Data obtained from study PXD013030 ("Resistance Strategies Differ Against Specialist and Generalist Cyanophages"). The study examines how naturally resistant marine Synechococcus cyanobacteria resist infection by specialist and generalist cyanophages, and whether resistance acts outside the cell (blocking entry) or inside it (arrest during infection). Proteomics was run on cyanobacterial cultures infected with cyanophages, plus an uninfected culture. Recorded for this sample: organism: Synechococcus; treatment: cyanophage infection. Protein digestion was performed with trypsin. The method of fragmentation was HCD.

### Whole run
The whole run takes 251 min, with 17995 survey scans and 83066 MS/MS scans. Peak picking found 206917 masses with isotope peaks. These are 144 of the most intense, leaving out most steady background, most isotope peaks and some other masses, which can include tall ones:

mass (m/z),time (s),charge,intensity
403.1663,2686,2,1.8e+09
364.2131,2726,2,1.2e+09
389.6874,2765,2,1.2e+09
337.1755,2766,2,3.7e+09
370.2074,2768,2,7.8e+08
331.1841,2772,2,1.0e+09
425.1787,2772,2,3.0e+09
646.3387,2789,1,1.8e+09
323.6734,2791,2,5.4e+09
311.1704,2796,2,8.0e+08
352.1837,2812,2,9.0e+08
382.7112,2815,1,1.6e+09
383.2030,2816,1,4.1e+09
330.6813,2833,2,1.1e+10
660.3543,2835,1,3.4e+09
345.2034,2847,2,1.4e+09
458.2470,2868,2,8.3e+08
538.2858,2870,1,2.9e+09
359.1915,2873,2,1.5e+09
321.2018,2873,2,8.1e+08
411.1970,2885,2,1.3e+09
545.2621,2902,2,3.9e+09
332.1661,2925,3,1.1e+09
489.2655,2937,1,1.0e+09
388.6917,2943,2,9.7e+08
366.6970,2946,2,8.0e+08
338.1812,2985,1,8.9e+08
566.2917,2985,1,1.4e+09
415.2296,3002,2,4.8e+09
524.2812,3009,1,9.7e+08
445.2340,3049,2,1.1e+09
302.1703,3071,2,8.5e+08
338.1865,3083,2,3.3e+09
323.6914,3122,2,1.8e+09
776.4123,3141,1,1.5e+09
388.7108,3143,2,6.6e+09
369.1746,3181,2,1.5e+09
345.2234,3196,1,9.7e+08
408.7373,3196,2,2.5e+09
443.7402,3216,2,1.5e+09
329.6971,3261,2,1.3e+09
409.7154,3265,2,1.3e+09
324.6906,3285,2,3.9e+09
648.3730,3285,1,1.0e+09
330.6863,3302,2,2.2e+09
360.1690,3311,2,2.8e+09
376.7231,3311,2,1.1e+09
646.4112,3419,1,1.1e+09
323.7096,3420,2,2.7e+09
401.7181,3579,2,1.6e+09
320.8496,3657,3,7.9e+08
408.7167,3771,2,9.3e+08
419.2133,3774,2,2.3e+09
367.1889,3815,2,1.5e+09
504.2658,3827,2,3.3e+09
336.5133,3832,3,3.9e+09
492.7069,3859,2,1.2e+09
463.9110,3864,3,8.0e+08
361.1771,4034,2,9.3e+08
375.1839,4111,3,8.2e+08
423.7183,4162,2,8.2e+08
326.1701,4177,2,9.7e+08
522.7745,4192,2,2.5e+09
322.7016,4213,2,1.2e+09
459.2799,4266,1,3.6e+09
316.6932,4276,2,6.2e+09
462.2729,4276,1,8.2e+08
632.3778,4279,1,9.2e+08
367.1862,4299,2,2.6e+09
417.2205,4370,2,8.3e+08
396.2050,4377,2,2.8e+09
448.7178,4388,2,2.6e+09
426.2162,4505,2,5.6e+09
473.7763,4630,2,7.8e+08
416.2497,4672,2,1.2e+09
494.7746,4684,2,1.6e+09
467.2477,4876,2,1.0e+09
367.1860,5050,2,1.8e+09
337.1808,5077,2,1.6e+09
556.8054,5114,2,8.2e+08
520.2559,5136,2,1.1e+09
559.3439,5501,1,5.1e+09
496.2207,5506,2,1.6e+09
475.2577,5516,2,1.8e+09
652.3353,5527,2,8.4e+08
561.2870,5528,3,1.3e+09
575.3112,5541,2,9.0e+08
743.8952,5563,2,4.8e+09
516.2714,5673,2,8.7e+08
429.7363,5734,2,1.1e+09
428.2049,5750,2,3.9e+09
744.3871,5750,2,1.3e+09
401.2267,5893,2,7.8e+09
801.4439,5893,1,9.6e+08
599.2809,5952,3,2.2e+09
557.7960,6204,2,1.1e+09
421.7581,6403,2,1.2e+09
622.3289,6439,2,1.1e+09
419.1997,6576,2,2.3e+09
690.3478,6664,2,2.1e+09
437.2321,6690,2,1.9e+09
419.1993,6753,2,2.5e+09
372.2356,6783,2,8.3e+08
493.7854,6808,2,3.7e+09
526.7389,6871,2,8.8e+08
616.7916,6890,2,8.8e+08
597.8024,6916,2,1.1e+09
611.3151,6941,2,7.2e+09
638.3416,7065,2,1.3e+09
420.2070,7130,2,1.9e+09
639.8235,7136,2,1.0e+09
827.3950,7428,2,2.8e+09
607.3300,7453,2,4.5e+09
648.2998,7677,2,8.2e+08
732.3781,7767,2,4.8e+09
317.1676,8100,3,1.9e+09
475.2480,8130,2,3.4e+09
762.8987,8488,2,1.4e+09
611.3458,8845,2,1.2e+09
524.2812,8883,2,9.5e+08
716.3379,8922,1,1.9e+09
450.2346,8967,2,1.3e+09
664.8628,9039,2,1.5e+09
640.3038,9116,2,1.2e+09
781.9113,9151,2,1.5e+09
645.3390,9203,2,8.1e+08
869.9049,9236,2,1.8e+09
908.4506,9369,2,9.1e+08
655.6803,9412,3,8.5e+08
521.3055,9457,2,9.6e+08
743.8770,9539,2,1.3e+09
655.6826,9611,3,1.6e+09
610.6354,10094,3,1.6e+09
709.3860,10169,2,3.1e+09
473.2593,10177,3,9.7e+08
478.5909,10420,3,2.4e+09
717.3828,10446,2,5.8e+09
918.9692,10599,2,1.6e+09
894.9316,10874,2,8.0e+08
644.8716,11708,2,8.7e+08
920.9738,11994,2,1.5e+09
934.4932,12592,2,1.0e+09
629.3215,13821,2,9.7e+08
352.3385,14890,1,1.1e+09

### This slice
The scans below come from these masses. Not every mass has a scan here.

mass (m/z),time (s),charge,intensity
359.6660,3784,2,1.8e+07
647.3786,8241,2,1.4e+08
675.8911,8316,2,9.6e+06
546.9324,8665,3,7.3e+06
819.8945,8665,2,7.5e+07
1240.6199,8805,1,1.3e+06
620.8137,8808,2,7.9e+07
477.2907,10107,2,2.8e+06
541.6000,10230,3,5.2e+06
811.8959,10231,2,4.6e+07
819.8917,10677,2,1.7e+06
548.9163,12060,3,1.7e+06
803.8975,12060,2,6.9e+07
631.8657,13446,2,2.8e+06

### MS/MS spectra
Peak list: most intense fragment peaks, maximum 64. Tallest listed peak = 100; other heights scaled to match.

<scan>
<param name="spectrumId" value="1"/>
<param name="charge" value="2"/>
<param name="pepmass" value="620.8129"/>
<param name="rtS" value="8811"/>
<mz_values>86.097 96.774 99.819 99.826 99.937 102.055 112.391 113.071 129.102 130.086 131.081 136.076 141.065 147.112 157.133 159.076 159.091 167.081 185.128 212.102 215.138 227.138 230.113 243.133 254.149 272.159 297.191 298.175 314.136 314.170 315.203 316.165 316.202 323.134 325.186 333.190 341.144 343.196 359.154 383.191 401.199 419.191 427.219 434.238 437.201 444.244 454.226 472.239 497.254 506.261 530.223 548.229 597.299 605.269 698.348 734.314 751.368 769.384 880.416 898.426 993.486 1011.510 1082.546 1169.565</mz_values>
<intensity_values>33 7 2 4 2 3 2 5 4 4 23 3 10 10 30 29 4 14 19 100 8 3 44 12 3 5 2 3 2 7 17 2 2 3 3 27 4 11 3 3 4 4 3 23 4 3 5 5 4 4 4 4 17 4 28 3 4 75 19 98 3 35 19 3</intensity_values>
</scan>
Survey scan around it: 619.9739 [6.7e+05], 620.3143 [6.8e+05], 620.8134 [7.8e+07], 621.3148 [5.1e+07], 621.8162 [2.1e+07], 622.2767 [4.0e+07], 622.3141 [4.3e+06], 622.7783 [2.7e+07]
Identified fragments: 147.112 [y1 +K]; 333.190 [y2 +W]; 434.238 [y3 +T]; 597.299 [y4 +Y]; 698.348 [y5 +T]; 769.384 [y6 +A]; 898.426 [y7 +E]; 1011.510 [y8 +L]; 506.261 [y8++]; 1082.546 [y9 +A]; 159.076 [b2 +AS]; 230.113 [b3 +A]; 343.196 [b4 +L]; 472.239 [b5 +E]; 129.102 [y1-H2O]; 130.086 [y1-NH3]; 316.165 [y2-NH3]; 751.368 [y6-H2O]; 880.416 [y7-H2O]; 497.254 [y8-H2O++]; 141.065 [b2-H2O]; 212.102 [b3-H2O]; 325.186 [b4-H2O]; 454.226 [b5-H2O]; 131.081 [a2]; 315.203 [a4]; 444.244 [a5]; 157.133 [internal AL-CO]; 185.128 [internal AL]; 215.138 [internal LE-CO]; 243.133 [internal LE]; 254.149 [internal SAL-H2O]; 272.159 [internal SAL]; 314.170 [internal ALE]; 401.199 [internal SALE]; 437.201 [internal ATYT]; 86.097 [Imm-L/I]; 102.055 [Imm-E]; 136.076 [Imm-Y]; 159.091 [Imm-W]
Sequence: ASALEATYTWK [very high, 99%]

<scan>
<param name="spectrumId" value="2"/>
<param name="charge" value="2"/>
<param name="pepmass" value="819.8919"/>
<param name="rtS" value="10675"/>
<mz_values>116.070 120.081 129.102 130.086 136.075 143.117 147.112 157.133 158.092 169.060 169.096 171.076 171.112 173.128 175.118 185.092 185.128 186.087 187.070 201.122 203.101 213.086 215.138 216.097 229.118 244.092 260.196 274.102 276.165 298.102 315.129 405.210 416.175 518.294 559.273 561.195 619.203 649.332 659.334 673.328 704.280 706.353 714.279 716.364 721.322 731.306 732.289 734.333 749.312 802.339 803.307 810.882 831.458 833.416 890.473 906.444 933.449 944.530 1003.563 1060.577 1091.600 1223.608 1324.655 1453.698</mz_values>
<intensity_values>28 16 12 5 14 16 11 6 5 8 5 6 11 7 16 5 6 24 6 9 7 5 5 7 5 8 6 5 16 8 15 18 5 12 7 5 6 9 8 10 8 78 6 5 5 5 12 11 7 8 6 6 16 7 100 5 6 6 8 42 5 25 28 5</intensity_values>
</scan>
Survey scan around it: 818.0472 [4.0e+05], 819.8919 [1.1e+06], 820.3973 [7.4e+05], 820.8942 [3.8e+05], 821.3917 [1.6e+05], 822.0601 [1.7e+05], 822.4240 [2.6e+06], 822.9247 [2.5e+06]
Identified fragments: 175.118 [y1 +R]; 276.165 [y2 +T]; 405.210 [y3 +E]; 518.294 [y4 +I]; 649.332 [y5 +M]; 706.353 [y6 +G]; 890.473 [y8 +AL]; 1003.563 [y9 +I]; 1060.577 [y10 +G]; 1223.608 [y11 +M[Dioxidation]]; 1324.655 [y12 +T]; 1453.698 [y13 +E]; 186.087 [b2 +AN]; 315.129 [b3 +E]; 416.175 [b4 +T]; 749.312 [b7 +M[Dioxidation]GI]; 169.060 [b2-NH3]; 298.102 [b3-NH3]; 561.195 [b5-H2O]; 619.203 [b6-NH3]; 731.306 [b7-H2O]; 732.289 [b7-NH3]; 802.339 [b8-H2O]; 158.092 [a2]; 810.882 [p-H2O++]; 143.117 [internal GI-CO]; 157.133 [internal IA-CO]; 171.112 [internal GI]; 185.128 [internal IA]; 216.097 [internal NE-CO]; 244.092 [internal NE]
Sequence: ANETM[Dioxidation]GIALGMIETR [high, 90%]

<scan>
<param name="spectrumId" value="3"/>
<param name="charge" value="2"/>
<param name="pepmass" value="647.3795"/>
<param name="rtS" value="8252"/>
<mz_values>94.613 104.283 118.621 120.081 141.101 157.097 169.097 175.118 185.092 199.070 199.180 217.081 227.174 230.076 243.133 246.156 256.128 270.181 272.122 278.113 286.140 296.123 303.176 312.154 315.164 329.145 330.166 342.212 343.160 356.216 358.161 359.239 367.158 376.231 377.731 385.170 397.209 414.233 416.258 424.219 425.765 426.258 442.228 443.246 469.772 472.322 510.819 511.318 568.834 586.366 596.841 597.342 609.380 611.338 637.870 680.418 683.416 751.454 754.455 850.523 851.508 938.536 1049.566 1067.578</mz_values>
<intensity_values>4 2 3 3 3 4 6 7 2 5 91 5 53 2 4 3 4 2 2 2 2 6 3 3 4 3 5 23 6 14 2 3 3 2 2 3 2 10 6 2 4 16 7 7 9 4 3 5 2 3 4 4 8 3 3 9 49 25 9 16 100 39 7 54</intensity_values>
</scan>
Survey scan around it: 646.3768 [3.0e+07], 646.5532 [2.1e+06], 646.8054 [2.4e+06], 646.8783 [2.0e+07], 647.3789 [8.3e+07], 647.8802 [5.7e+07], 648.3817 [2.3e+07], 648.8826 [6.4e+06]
Identified fragments: 175.118 [y1 +R]; 303.176 [y2 +Q]; 416.258 [y3 +I]; 586.366 [y5 +GI]; 683.416 [y6 +P]; 342.212 [y6++]; 754.455 [y7 +A]; 377.731 [y7++]; 851.508 [y8 +P]; 426.258 [y8++]; 938.536 [y9 +S]; 469.772 [y9++]; 1067.578 [y10 +E]; 227.174 [b2 +LI]; 356.216 [b3 +E]; 443.246 [b4 +S]; 611.338 [b6 +PA]; 1049.566 [y10-H2O]; 199.180 [a2]; 141.101 [internal PA-CO]; 157.097 [internal SP-CO]; 169.097 [internal PA]; 185.092 [internal SP]; 199.070 [internal ES-H2O]; 217.081 [internal ES]; 243.133 [internal IE]; 256.128 [internal SPA]; 312.154 [internal IES-H2O]; 330.166 [internal IES]; 385.170 [internal ESPA]
Sequence: LIESPAPGIIQR [very high, 99%]

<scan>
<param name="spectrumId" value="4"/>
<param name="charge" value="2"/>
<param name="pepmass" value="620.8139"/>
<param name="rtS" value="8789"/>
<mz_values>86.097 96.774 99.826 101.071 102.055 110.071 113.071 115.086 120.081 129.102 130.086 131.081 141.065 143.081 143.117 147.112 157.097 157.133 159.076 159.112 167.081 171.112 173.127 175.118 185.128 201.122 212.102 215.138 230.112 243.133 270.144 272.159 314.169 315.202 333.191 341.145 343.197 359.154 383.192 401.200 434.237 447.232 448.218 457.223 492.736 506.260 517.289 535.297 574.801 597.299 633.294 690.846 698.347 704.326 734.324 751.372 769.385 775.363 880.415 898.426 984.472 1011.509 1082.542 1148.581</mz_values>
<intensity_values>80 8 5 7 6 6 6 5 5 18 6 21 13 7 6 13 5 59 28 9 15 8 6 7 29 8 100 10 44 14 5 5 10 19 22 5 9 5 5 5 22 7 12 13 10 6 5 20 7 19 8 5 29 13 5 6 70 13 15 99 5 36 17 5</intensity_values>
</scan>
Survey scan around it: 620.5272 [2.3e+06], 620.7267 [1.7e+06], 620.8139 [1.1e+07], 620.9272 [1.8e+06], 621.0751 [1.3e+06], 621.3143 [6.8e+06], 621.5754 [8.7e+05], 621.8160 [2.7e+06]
The same precursor as scan 1 and at about the same time. Recurring here: that scan's y3, y4, y5, y6, y7, y8, y8++ and y9.
Identified fragments: 147.112 [y1 +K]; 333.191 [y2 +W]; 434.237 [y3 +T]; 597.299 [y4 +Y]; 698.347 [y5 +T]; 769.385 [y6 +A]; 898.426 [y7 +E]; 1011.509 [y8 +L]; 506.260 [y8++]; 1082.542 [y9 +A]; 159.076 [b2 +AS]; 230.112 [b3 +A]; 343.197 [b4 +L]; 129.102 [y1-H2O]; 130.086 [y1-NH3]; 751.372 [y6-H2O]; 880.415 [y7-H2O]; 141.065 [b2-H2O]; 212.102 [b3-H2O]; 131.081 [a2]; 315.202 [a4]; 157.133 [internal AL-CO]; 185.128 [internal AL]; 215.138 [internal LE-CO]; 243.133 [internal LE]; 272.159 [internal SAL]; 314.169 [internal ALE]; 401.200 [internal SALE]; 86.097 [Imm-L/I]; 102.055 [Imm-E]
Sequence: ASALEATYTWK [very high, 99%]

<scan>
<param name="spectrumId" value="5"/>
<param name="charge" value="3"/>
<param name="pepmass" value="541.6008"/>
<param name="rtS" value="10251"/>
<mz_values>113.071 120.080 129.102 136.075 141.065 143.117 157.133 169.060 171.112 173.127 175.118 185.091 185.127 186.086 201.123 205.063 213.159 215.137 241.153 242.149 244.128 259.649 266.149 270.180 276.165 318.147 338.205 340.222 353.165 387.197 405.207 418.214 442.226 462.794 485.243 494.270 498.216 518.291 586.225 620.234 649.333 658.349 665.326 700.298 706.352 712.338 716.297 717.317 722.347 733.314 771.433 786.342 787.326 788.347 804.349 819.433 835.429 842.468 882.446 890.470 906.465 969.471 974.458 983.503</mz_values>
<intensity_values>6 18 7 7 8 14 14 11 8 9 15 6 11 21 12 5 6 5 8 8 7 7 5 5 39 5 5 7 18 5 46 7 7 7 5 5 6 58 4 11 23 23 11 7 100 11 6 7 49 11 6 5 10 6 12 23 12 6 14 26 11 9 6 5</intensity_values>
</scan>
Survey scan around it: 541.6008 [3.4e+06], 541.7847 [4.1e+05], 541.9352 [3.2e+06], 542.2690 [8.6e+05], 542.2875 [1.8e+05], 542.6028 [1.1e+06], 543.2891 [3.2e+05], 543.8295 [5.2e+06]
Relative to scan 2, this peptide measures about 15.99 Da lighter. Recurring here: scan 2's b2, y1, y2, y3, y4, y5, y6 and y8. Shifted by that mass: scan 2's b7 to 733.314.
Identified fragments: 175.118 [y1 +R]; 276.165 [y2 +T]; 405.207 [y3 +E]; 518.291 [y4 +I]; 259.649 [y4++]; 649.333 [y5 +M]; 706.352 [y6 +G]; 819.433 [y7 +L]; 890.470 [y8 +A]; 186.086 [b2 +AN]; 620.234 [b6]; 733.314 [b7 +I]; 804.349 [b8 +A]; 974.458 [b10 +LG]; 387.197 [y3-H2O]; 169.060 [b2-NH3]; 716.297 [b7-NH3]; 786.342 [b8-H2O]; 787.326 [b8-NH3]; 143.117 [internal GI-CO]; 157.133 [internal IA-CO]; 171.112 [internal GI]; 185.127 [internal IA]; 205.063 [internal M[Oxidation]G]; 242.149 [internal GIA]; 318.147 [internal M[Oxidation]GI]
Sequence: ANETM[Oxidation]GIALGMIETR [very high, 99%]

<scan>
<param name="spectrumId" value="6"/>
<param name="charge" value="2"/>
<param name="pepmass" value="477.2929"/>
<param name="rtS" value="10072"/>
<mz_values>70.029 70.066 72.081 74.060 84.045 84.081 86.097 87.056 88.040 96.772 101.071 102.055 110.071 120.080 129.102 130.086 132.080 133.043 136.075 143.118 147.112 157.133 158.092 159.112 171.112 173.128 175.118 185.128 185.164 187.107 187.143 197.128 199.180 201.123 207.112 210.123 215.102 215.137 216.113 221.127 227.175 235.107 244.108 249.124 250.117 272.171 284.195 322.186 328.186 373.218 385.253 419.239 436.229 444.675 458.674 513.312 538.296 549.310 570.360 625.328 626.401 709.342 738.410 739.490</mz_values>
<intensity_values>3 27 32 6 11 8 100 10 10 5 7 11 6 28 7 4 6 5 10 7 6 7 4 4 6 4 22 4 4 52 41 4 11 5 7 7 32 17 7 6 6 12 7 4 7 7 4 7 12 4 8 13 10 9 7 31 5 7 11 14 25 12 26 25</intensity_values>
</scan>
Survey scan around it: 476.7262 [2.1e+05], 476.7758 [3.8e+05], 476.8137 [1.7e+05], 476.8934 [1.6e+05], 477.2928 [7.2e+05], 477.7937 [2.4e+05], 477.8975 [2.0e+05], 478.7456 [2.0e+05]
Identified fragments: 175.118 [y1 +R]; 272.171 [y2 +P]; 385.253 [y3 +L]; 513.312 [y4 +Q]; 626.401 [y5 +L]; 215.102 [b2 +DV]; 328.186 [b3 +L]; 158.092 [y1-NH3]; 88.040 [a1]; 187.107 [a2]; 199.180 [internal LL-CO]; 227.175 [internal LL]; 70.066 [Imm-P]; 72.081 [Imm-V]; 84.045 [Imm-Q-NH3]; 86.097 [Imm-L/I]; 101.071 [Imm-Q]
Sequence: DVLLQLPR [moderate, 65%] / DVLLGLPAR [very low, 25%]

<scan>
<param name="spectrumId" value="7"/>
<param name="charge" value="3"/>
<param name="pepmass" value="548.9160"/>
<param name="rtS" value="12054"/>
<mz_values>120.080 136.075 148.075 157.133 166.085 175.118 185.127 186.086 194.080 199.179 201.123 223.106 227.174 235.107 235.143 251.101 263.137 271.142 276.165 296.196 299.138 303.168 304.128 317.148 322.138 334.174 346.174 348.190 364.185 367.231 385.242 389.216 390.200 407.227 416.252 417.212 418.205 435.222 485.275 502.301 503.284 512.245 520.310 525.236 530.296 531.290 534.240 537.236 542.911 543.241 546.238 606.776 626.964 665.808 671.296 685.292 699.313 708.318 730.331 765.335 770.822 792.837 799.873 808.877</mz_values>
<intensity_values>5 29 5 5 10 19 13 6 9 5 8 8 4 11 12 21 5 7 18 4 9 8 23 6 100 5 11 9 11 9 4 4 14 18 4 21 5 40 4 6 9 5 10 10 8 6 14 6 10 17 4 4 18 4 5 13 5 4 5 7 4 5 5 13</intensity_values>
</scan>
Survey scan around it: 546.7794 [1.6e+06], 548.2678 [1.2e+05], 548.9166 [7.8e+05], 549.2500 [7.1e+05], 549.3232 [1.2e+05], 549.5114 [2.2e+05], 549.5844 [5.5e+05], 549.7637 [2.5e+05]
Identified fragments: none made
Sequence: unassigned

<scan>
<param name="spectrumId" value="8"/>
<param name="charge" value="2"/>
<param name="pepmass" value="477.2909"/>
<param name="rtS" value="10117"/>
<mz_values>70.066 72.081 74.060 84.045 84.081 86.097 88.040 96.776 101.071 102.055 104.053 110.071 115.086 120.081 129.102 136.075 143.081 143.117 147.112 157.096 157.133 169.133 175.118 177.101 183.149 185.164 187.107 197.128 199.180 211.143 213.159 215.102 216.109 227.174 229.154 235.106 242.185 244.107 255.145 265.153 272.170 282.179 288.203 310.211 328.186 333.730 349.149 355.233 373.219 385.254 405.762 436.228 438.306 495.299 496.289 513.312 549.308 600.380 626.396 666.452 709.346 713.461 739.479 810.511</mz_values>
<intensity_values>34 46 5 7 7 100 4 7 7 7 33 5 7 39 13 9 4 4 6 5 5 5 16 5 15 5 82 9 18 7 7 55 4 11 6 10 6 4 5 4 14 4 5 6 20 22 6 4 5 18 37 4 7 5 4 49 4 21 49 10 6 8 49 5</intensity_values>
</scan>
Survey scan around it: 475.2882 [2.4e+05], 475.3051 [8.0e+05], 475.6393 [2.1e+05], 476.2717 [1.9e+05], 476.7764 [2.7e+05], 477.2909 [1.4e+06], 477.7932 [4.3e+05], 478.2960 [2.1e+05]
Identified fragments: 175.118 [y1 +R]; 272.170 [y2 +P]; 385.254 [y3 +L]; 513.312 [y4 +Q]; 626.396 [y5 +L]; 739.479 [y6 +L]; 215.102 [b2 +DV]; 328.186 [b3 +L]; 255.145 [y2-NH3]; 495.299 [y4-H2O]; 496.289 [y4-NH3]; 88.040 [a1]; 187.107 [a2]; 183.149 [internal LP-CO]; 185.164 [internal VL-CO]; 199.180 [internal LL-CO]; 211.143 [internal LP]; 213.159 [internal VL]; 227.174 [internal LL]; 355.233 [internal LLQ]; 70.066 [Imm-P]; 72.081 [Imm-V]; 84.045 [Imm-Q-NH3]; 86.097 [Imm-L/I]; 101.071 [Imm-Q]
Sequence: DVLLQLPR [high, 95%]

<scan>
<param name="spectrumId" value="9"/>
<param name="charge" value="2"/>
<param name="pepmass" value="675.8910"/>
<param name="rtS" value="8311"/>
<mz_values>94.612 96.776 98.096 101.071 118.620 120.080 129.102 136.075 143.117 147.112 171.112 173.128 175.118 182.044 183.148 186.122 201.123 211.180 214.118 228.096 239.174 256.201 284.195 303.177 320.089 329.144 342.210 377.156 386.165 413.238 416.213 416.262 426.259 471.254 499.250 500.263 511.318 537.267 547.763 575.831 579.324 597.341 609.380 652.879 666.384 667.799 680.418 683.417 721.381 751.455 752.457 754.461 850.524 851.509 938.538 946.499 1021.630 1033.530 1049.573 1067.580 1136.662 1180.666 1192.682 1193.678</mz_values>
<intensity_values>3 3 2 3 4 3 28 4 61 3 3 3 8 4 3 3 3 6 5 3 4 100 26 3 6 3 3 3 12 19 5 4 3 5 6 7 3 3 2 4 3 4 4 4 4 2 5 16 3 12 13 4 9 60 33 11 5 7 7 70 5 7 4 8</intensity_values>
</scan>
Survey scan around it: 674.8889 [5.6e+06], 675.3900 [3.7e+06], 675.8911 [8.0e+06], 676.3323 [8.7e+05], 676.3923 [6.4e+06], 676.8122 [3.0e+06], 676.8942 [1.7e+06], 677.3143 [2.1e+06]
Against scan 3, the neutral mass is about 57.02 Da heavier. The peaks in common include that scan's y3, y6, y6++, y7, y8, y8++, y9 and y10. Shifted by that mass: that scan's b2 to 284.195, b3 to 413.238, b4 to 500.263.
Identified fragments: 175.118 [y1 +R]; 303.177 [y2 +Q]; 416.262 [y3 +I]; 683.417 [y6 +PGI]; 342.210 [y6++]; 754.461 [y7 +A]; 851.509 [y8 +P]; 426.259 [y8++]; 938.538 [y9 +S]; 1067.580 [y10 +E]; 1180.666 [y11 +I]; 171.112 [b1 +[Carbamidomethyl]-L]; 284.195 [b2 +I]; 413.238 [b3 +E]; 500.263 [b4 +S]; 666.384 [y6-NH3]; 1049.573 [y10-H2O]; 143.117 [a1]; 256.201 [a2]; 101.071 [Imm-Q]
Sequence: [Carbamidomethyl]-LIESPAPGIIQR [high, 85%]

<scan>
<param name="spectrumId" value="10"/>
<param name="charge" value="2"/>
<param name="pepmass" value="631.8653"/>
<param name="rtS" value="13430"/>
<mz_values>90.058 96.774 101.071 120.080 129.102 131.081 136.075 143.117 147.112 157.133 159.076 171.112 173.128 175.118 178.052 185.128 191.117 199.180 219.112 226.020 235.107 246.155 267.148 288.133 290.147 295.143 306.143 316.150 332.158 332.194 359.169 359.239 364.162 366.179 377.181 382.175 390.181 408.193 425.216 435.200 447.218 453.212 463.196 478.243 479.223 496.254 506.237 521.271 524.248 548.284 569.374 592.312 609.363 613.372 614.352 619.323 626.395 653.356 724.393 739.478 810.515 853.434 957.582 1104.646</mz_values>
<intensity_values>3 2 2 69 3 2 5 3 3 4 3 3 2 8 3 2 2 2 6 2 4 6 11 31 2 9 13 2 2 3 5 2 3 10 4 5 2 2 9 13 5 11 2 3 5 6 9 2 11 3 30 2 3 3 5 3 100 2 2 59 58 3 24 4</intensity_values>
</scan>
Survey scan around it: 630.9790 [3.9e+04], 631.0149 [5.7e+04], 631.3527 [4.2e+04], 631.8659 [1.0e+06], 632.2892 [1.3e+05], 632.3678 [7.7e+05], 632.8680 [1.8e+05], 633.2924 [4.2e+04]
Identified fragments: 175.118 [y1 +R]; 246.155 [y2 +A]; 359.239 [y3 +L]; 569.374 [y5 +PL]; 626.395 [y6 +G]; 739.478 [y7 +I]; 810.515 [y8 +A]; 957.582 [y9 +F]; 1104.646 [y10 +F]; 159.076 [b2 +AS]; 306.143 [b3 +F]; 453.212 [b4 +F]; 524.248 [b5 +A]; 609.363 [y6-NH3]; 288.133 [b3-H2O]; 435.200 [b4-H2O]; 506.237 [b5-H2O]; 619.323 [b6-H2O]; 131.081 [a2]; 425.216 [a4]; 496.254 [a5]; 143.117 [internal IG-CO]; 157.133 [internal AI-CO]; 171.112 [internal IG]; 185.128 [internal AI]; 191.117 [internal FA-CO]; 219.112 [internal FA]; 235.107 [internal SF]; 267.148 [internal FF-CO]; 295.143 [internal FF]; 332.194 [internal FAI]; 364.162 [internal SFF-H2O]; 366.179 [internal FFA]; 382.175 [internal SFF]; 120.080 [Imm-F]
Sequence: ASFFAIGPLLAR [very high, 99%]

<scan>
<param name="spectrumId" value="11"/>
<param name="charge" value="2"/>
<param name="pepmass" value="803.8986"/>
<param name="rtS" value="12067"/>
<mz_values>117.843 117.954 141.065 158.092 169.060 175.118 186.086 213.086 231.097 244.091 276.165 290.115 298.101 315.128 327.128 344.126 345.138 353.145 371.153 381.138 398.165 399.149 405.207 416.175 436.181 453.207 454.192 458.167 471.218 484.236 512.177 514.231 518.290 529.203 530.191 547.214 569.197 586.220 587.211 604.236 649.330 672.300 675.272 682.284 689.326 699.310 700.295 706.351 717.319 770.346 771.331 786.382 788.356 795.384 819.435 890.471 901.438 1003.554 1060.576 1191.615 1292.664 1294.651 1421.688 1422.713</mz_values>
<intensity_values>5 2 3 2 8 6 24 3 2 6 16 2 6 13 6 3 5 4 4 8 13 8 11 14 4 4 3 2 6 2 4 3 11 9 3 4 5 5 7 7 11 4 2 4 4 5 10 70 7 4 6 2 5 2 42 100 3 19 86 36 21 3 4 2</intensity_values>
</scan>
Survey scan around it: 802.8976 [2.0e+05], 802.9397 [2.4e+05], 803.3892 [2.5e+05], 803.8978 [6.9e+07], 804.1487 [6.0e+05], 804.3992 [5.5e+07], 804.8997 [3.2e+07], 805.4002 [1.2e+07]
Against scan 5, this peptide measures about 16.00 Da lighter. Recurring here: that scan's y1, y2, y3, y4, y5, y6, y7 and y8. Shifted by that mass: that scan's b6 to 604.236, b7 to 717.319, b8 to 788.356.
Identified fragments: 175.118 [y1 +R]; 276.165 [y2 +T]; 405.207 [y3 +E]; 518.290 [y4 +I]; 649.330 [y5 +M]; 706.351 [y6 +G]; 819.435 [y7 +L]; 890.471 [y8 +A]; 1003.554 [y9 +I]; 1060.576 [y10 +G]; 1191.615 [y11 +M]; 1292.664 [y12 +T]; 186.086 [b2 +AN]; 315.128 [b3 +E]; 416.175 [b4 +T]; 547.214 [b5 +M]; 604.236 [b6 +G]; 717.319 [b7 +I]; 788.356 [b8 +A]; 901.438 [b9 +L]; 689.326 [y6-NH3]; 169.060 [b2-NH3]; 298.101 [b3-NH3]; 398.165 [b4-H2O]; 399.149 [b4-NH3]; 529.203 [b5-H2O]; 530.191 [b5-NH3]; 586.220 [b6-H2O]; 587.211 [b6-NH3]; 699.310 [b7-H2O]; 700.295 [b7-NH3]; 770.346 [b8-H2O]; 771.331 [b8-NH3]; 158.092 [a2]; 795.384 [p-NH3++]; 213.086 [internal ET-H2O]; 231.097 [internal ET]; 244.091 [internal NE]; 290.115 [internal TMG]; 327.128 [internal NET-H2O]; 345.138 [internal NET]
Sequence: ANETMGIALGMIETR [very high, 99%]

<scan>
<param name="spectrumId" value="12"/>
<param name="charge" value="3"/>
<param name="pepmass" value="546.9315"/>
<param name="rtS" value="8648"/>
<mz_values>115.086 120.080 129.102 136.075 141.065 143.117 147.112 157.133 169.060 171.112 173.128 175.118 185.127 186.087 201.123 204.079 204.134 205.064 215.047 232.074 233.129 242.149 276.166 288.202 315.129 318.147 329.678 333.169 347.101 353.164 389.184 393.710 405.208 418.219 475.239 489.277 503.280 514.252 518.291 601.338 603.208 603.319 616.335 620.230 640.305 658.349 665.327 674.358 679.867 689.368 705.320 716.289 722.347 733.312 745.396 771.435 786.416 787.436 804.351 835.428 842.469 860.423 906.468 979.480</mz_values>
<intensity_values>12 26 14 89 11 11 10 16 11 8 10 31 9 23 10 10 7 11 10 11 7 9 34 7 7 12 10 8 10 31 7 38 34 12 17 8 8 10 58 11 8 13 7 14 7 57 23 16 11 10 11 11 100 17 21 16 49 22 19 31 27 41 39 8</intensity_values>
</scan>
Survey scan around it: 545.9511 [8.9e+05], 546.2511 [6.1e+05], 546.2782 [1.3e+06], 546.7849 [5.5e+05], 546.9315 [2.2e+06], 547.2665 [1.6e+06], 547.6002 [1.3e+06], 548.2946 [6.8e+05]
Compared with scan 5, this peptide measures about 15.99 Da heavier. The peaks in common include that scan's b2, b6, b7, b8, y1, y2, y3 and y4. Moved by the same mass: that scan's y5 to 665.327, y6 to 722.347, y7 to 835.428, y8 to 906.468.
Identified fragments: 175.118 [y1 +R]; 276.166 [y2 +T]; 405.208 [y3 +E]; 518.291 [y4 +I]; 665.327 [y5 +M[Oxidation]]; 333.169 [y5++]; 722.347 [y6 +G]; 835.428 [y7 +L]; 418.219 [y7++]; 906.468 [y8 +A]; 186.087 [b2 +AN]; 315.129 [b3 +E]; 620.230 [b6 +TM[Oxidation]G]; 733.312 [b7 +I]; 804.351 [b8 +A]; 658.349 [y6-CH4SO]; 705.320 [y6-NH3]; 353.164 [y6-NH3++]; 771.435 [y7-CH4SO]; 842.469 [y8-CH4SO]; 169.060 [b2-NH3]; 603.208 [b6-NH3]; 716.289 [b7-NH3]; 143.117 [internal GI-CO]; 157.133 [internal IA-CO]; 171.112 [internal GI]; 185.127 [internal IA]; 205.064 [internal M[Oxidation]G]; 242.149 [internal GIA]; 318.147 [internal M[Oxidation]GI]; 389.184 [internal M[Oxidation]GIA]
Sequence: ANETM[Oxidation]GIALGM[Oxidation]IETR [very high, 99%]

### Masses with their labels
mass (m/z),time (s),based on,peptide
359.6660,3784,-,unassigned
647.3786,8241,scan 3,LIESPAPGIIQR
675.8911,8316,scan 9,[Carbamidomethyl]-LIESPAPGIIQR
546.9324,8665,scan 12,ANETM[Oxidation]GIALGM[Oxidation]IETR
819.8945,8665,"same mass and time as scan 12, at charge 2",ANETM[Oxidation]GIALGM[Oxidation]IETR
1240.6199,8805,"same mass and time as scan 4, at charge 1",ASALEATYTWK
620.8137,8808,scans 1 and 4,ASALEATYTWK
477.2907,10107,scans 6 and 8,DVLLQLPR
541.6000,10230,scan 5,ANETM[Oxidation]GIALGMIETR
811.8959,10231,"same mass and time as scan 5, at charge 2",ANETM[Oxidation]GIALGMIETR
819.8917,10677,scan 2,ANETM[Dioxidation]GIALGMIETR
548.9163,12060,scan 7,unassigned
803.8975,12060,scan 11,ANETMGIALGMIETR
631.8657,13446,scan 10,ASFFAIGPLLAR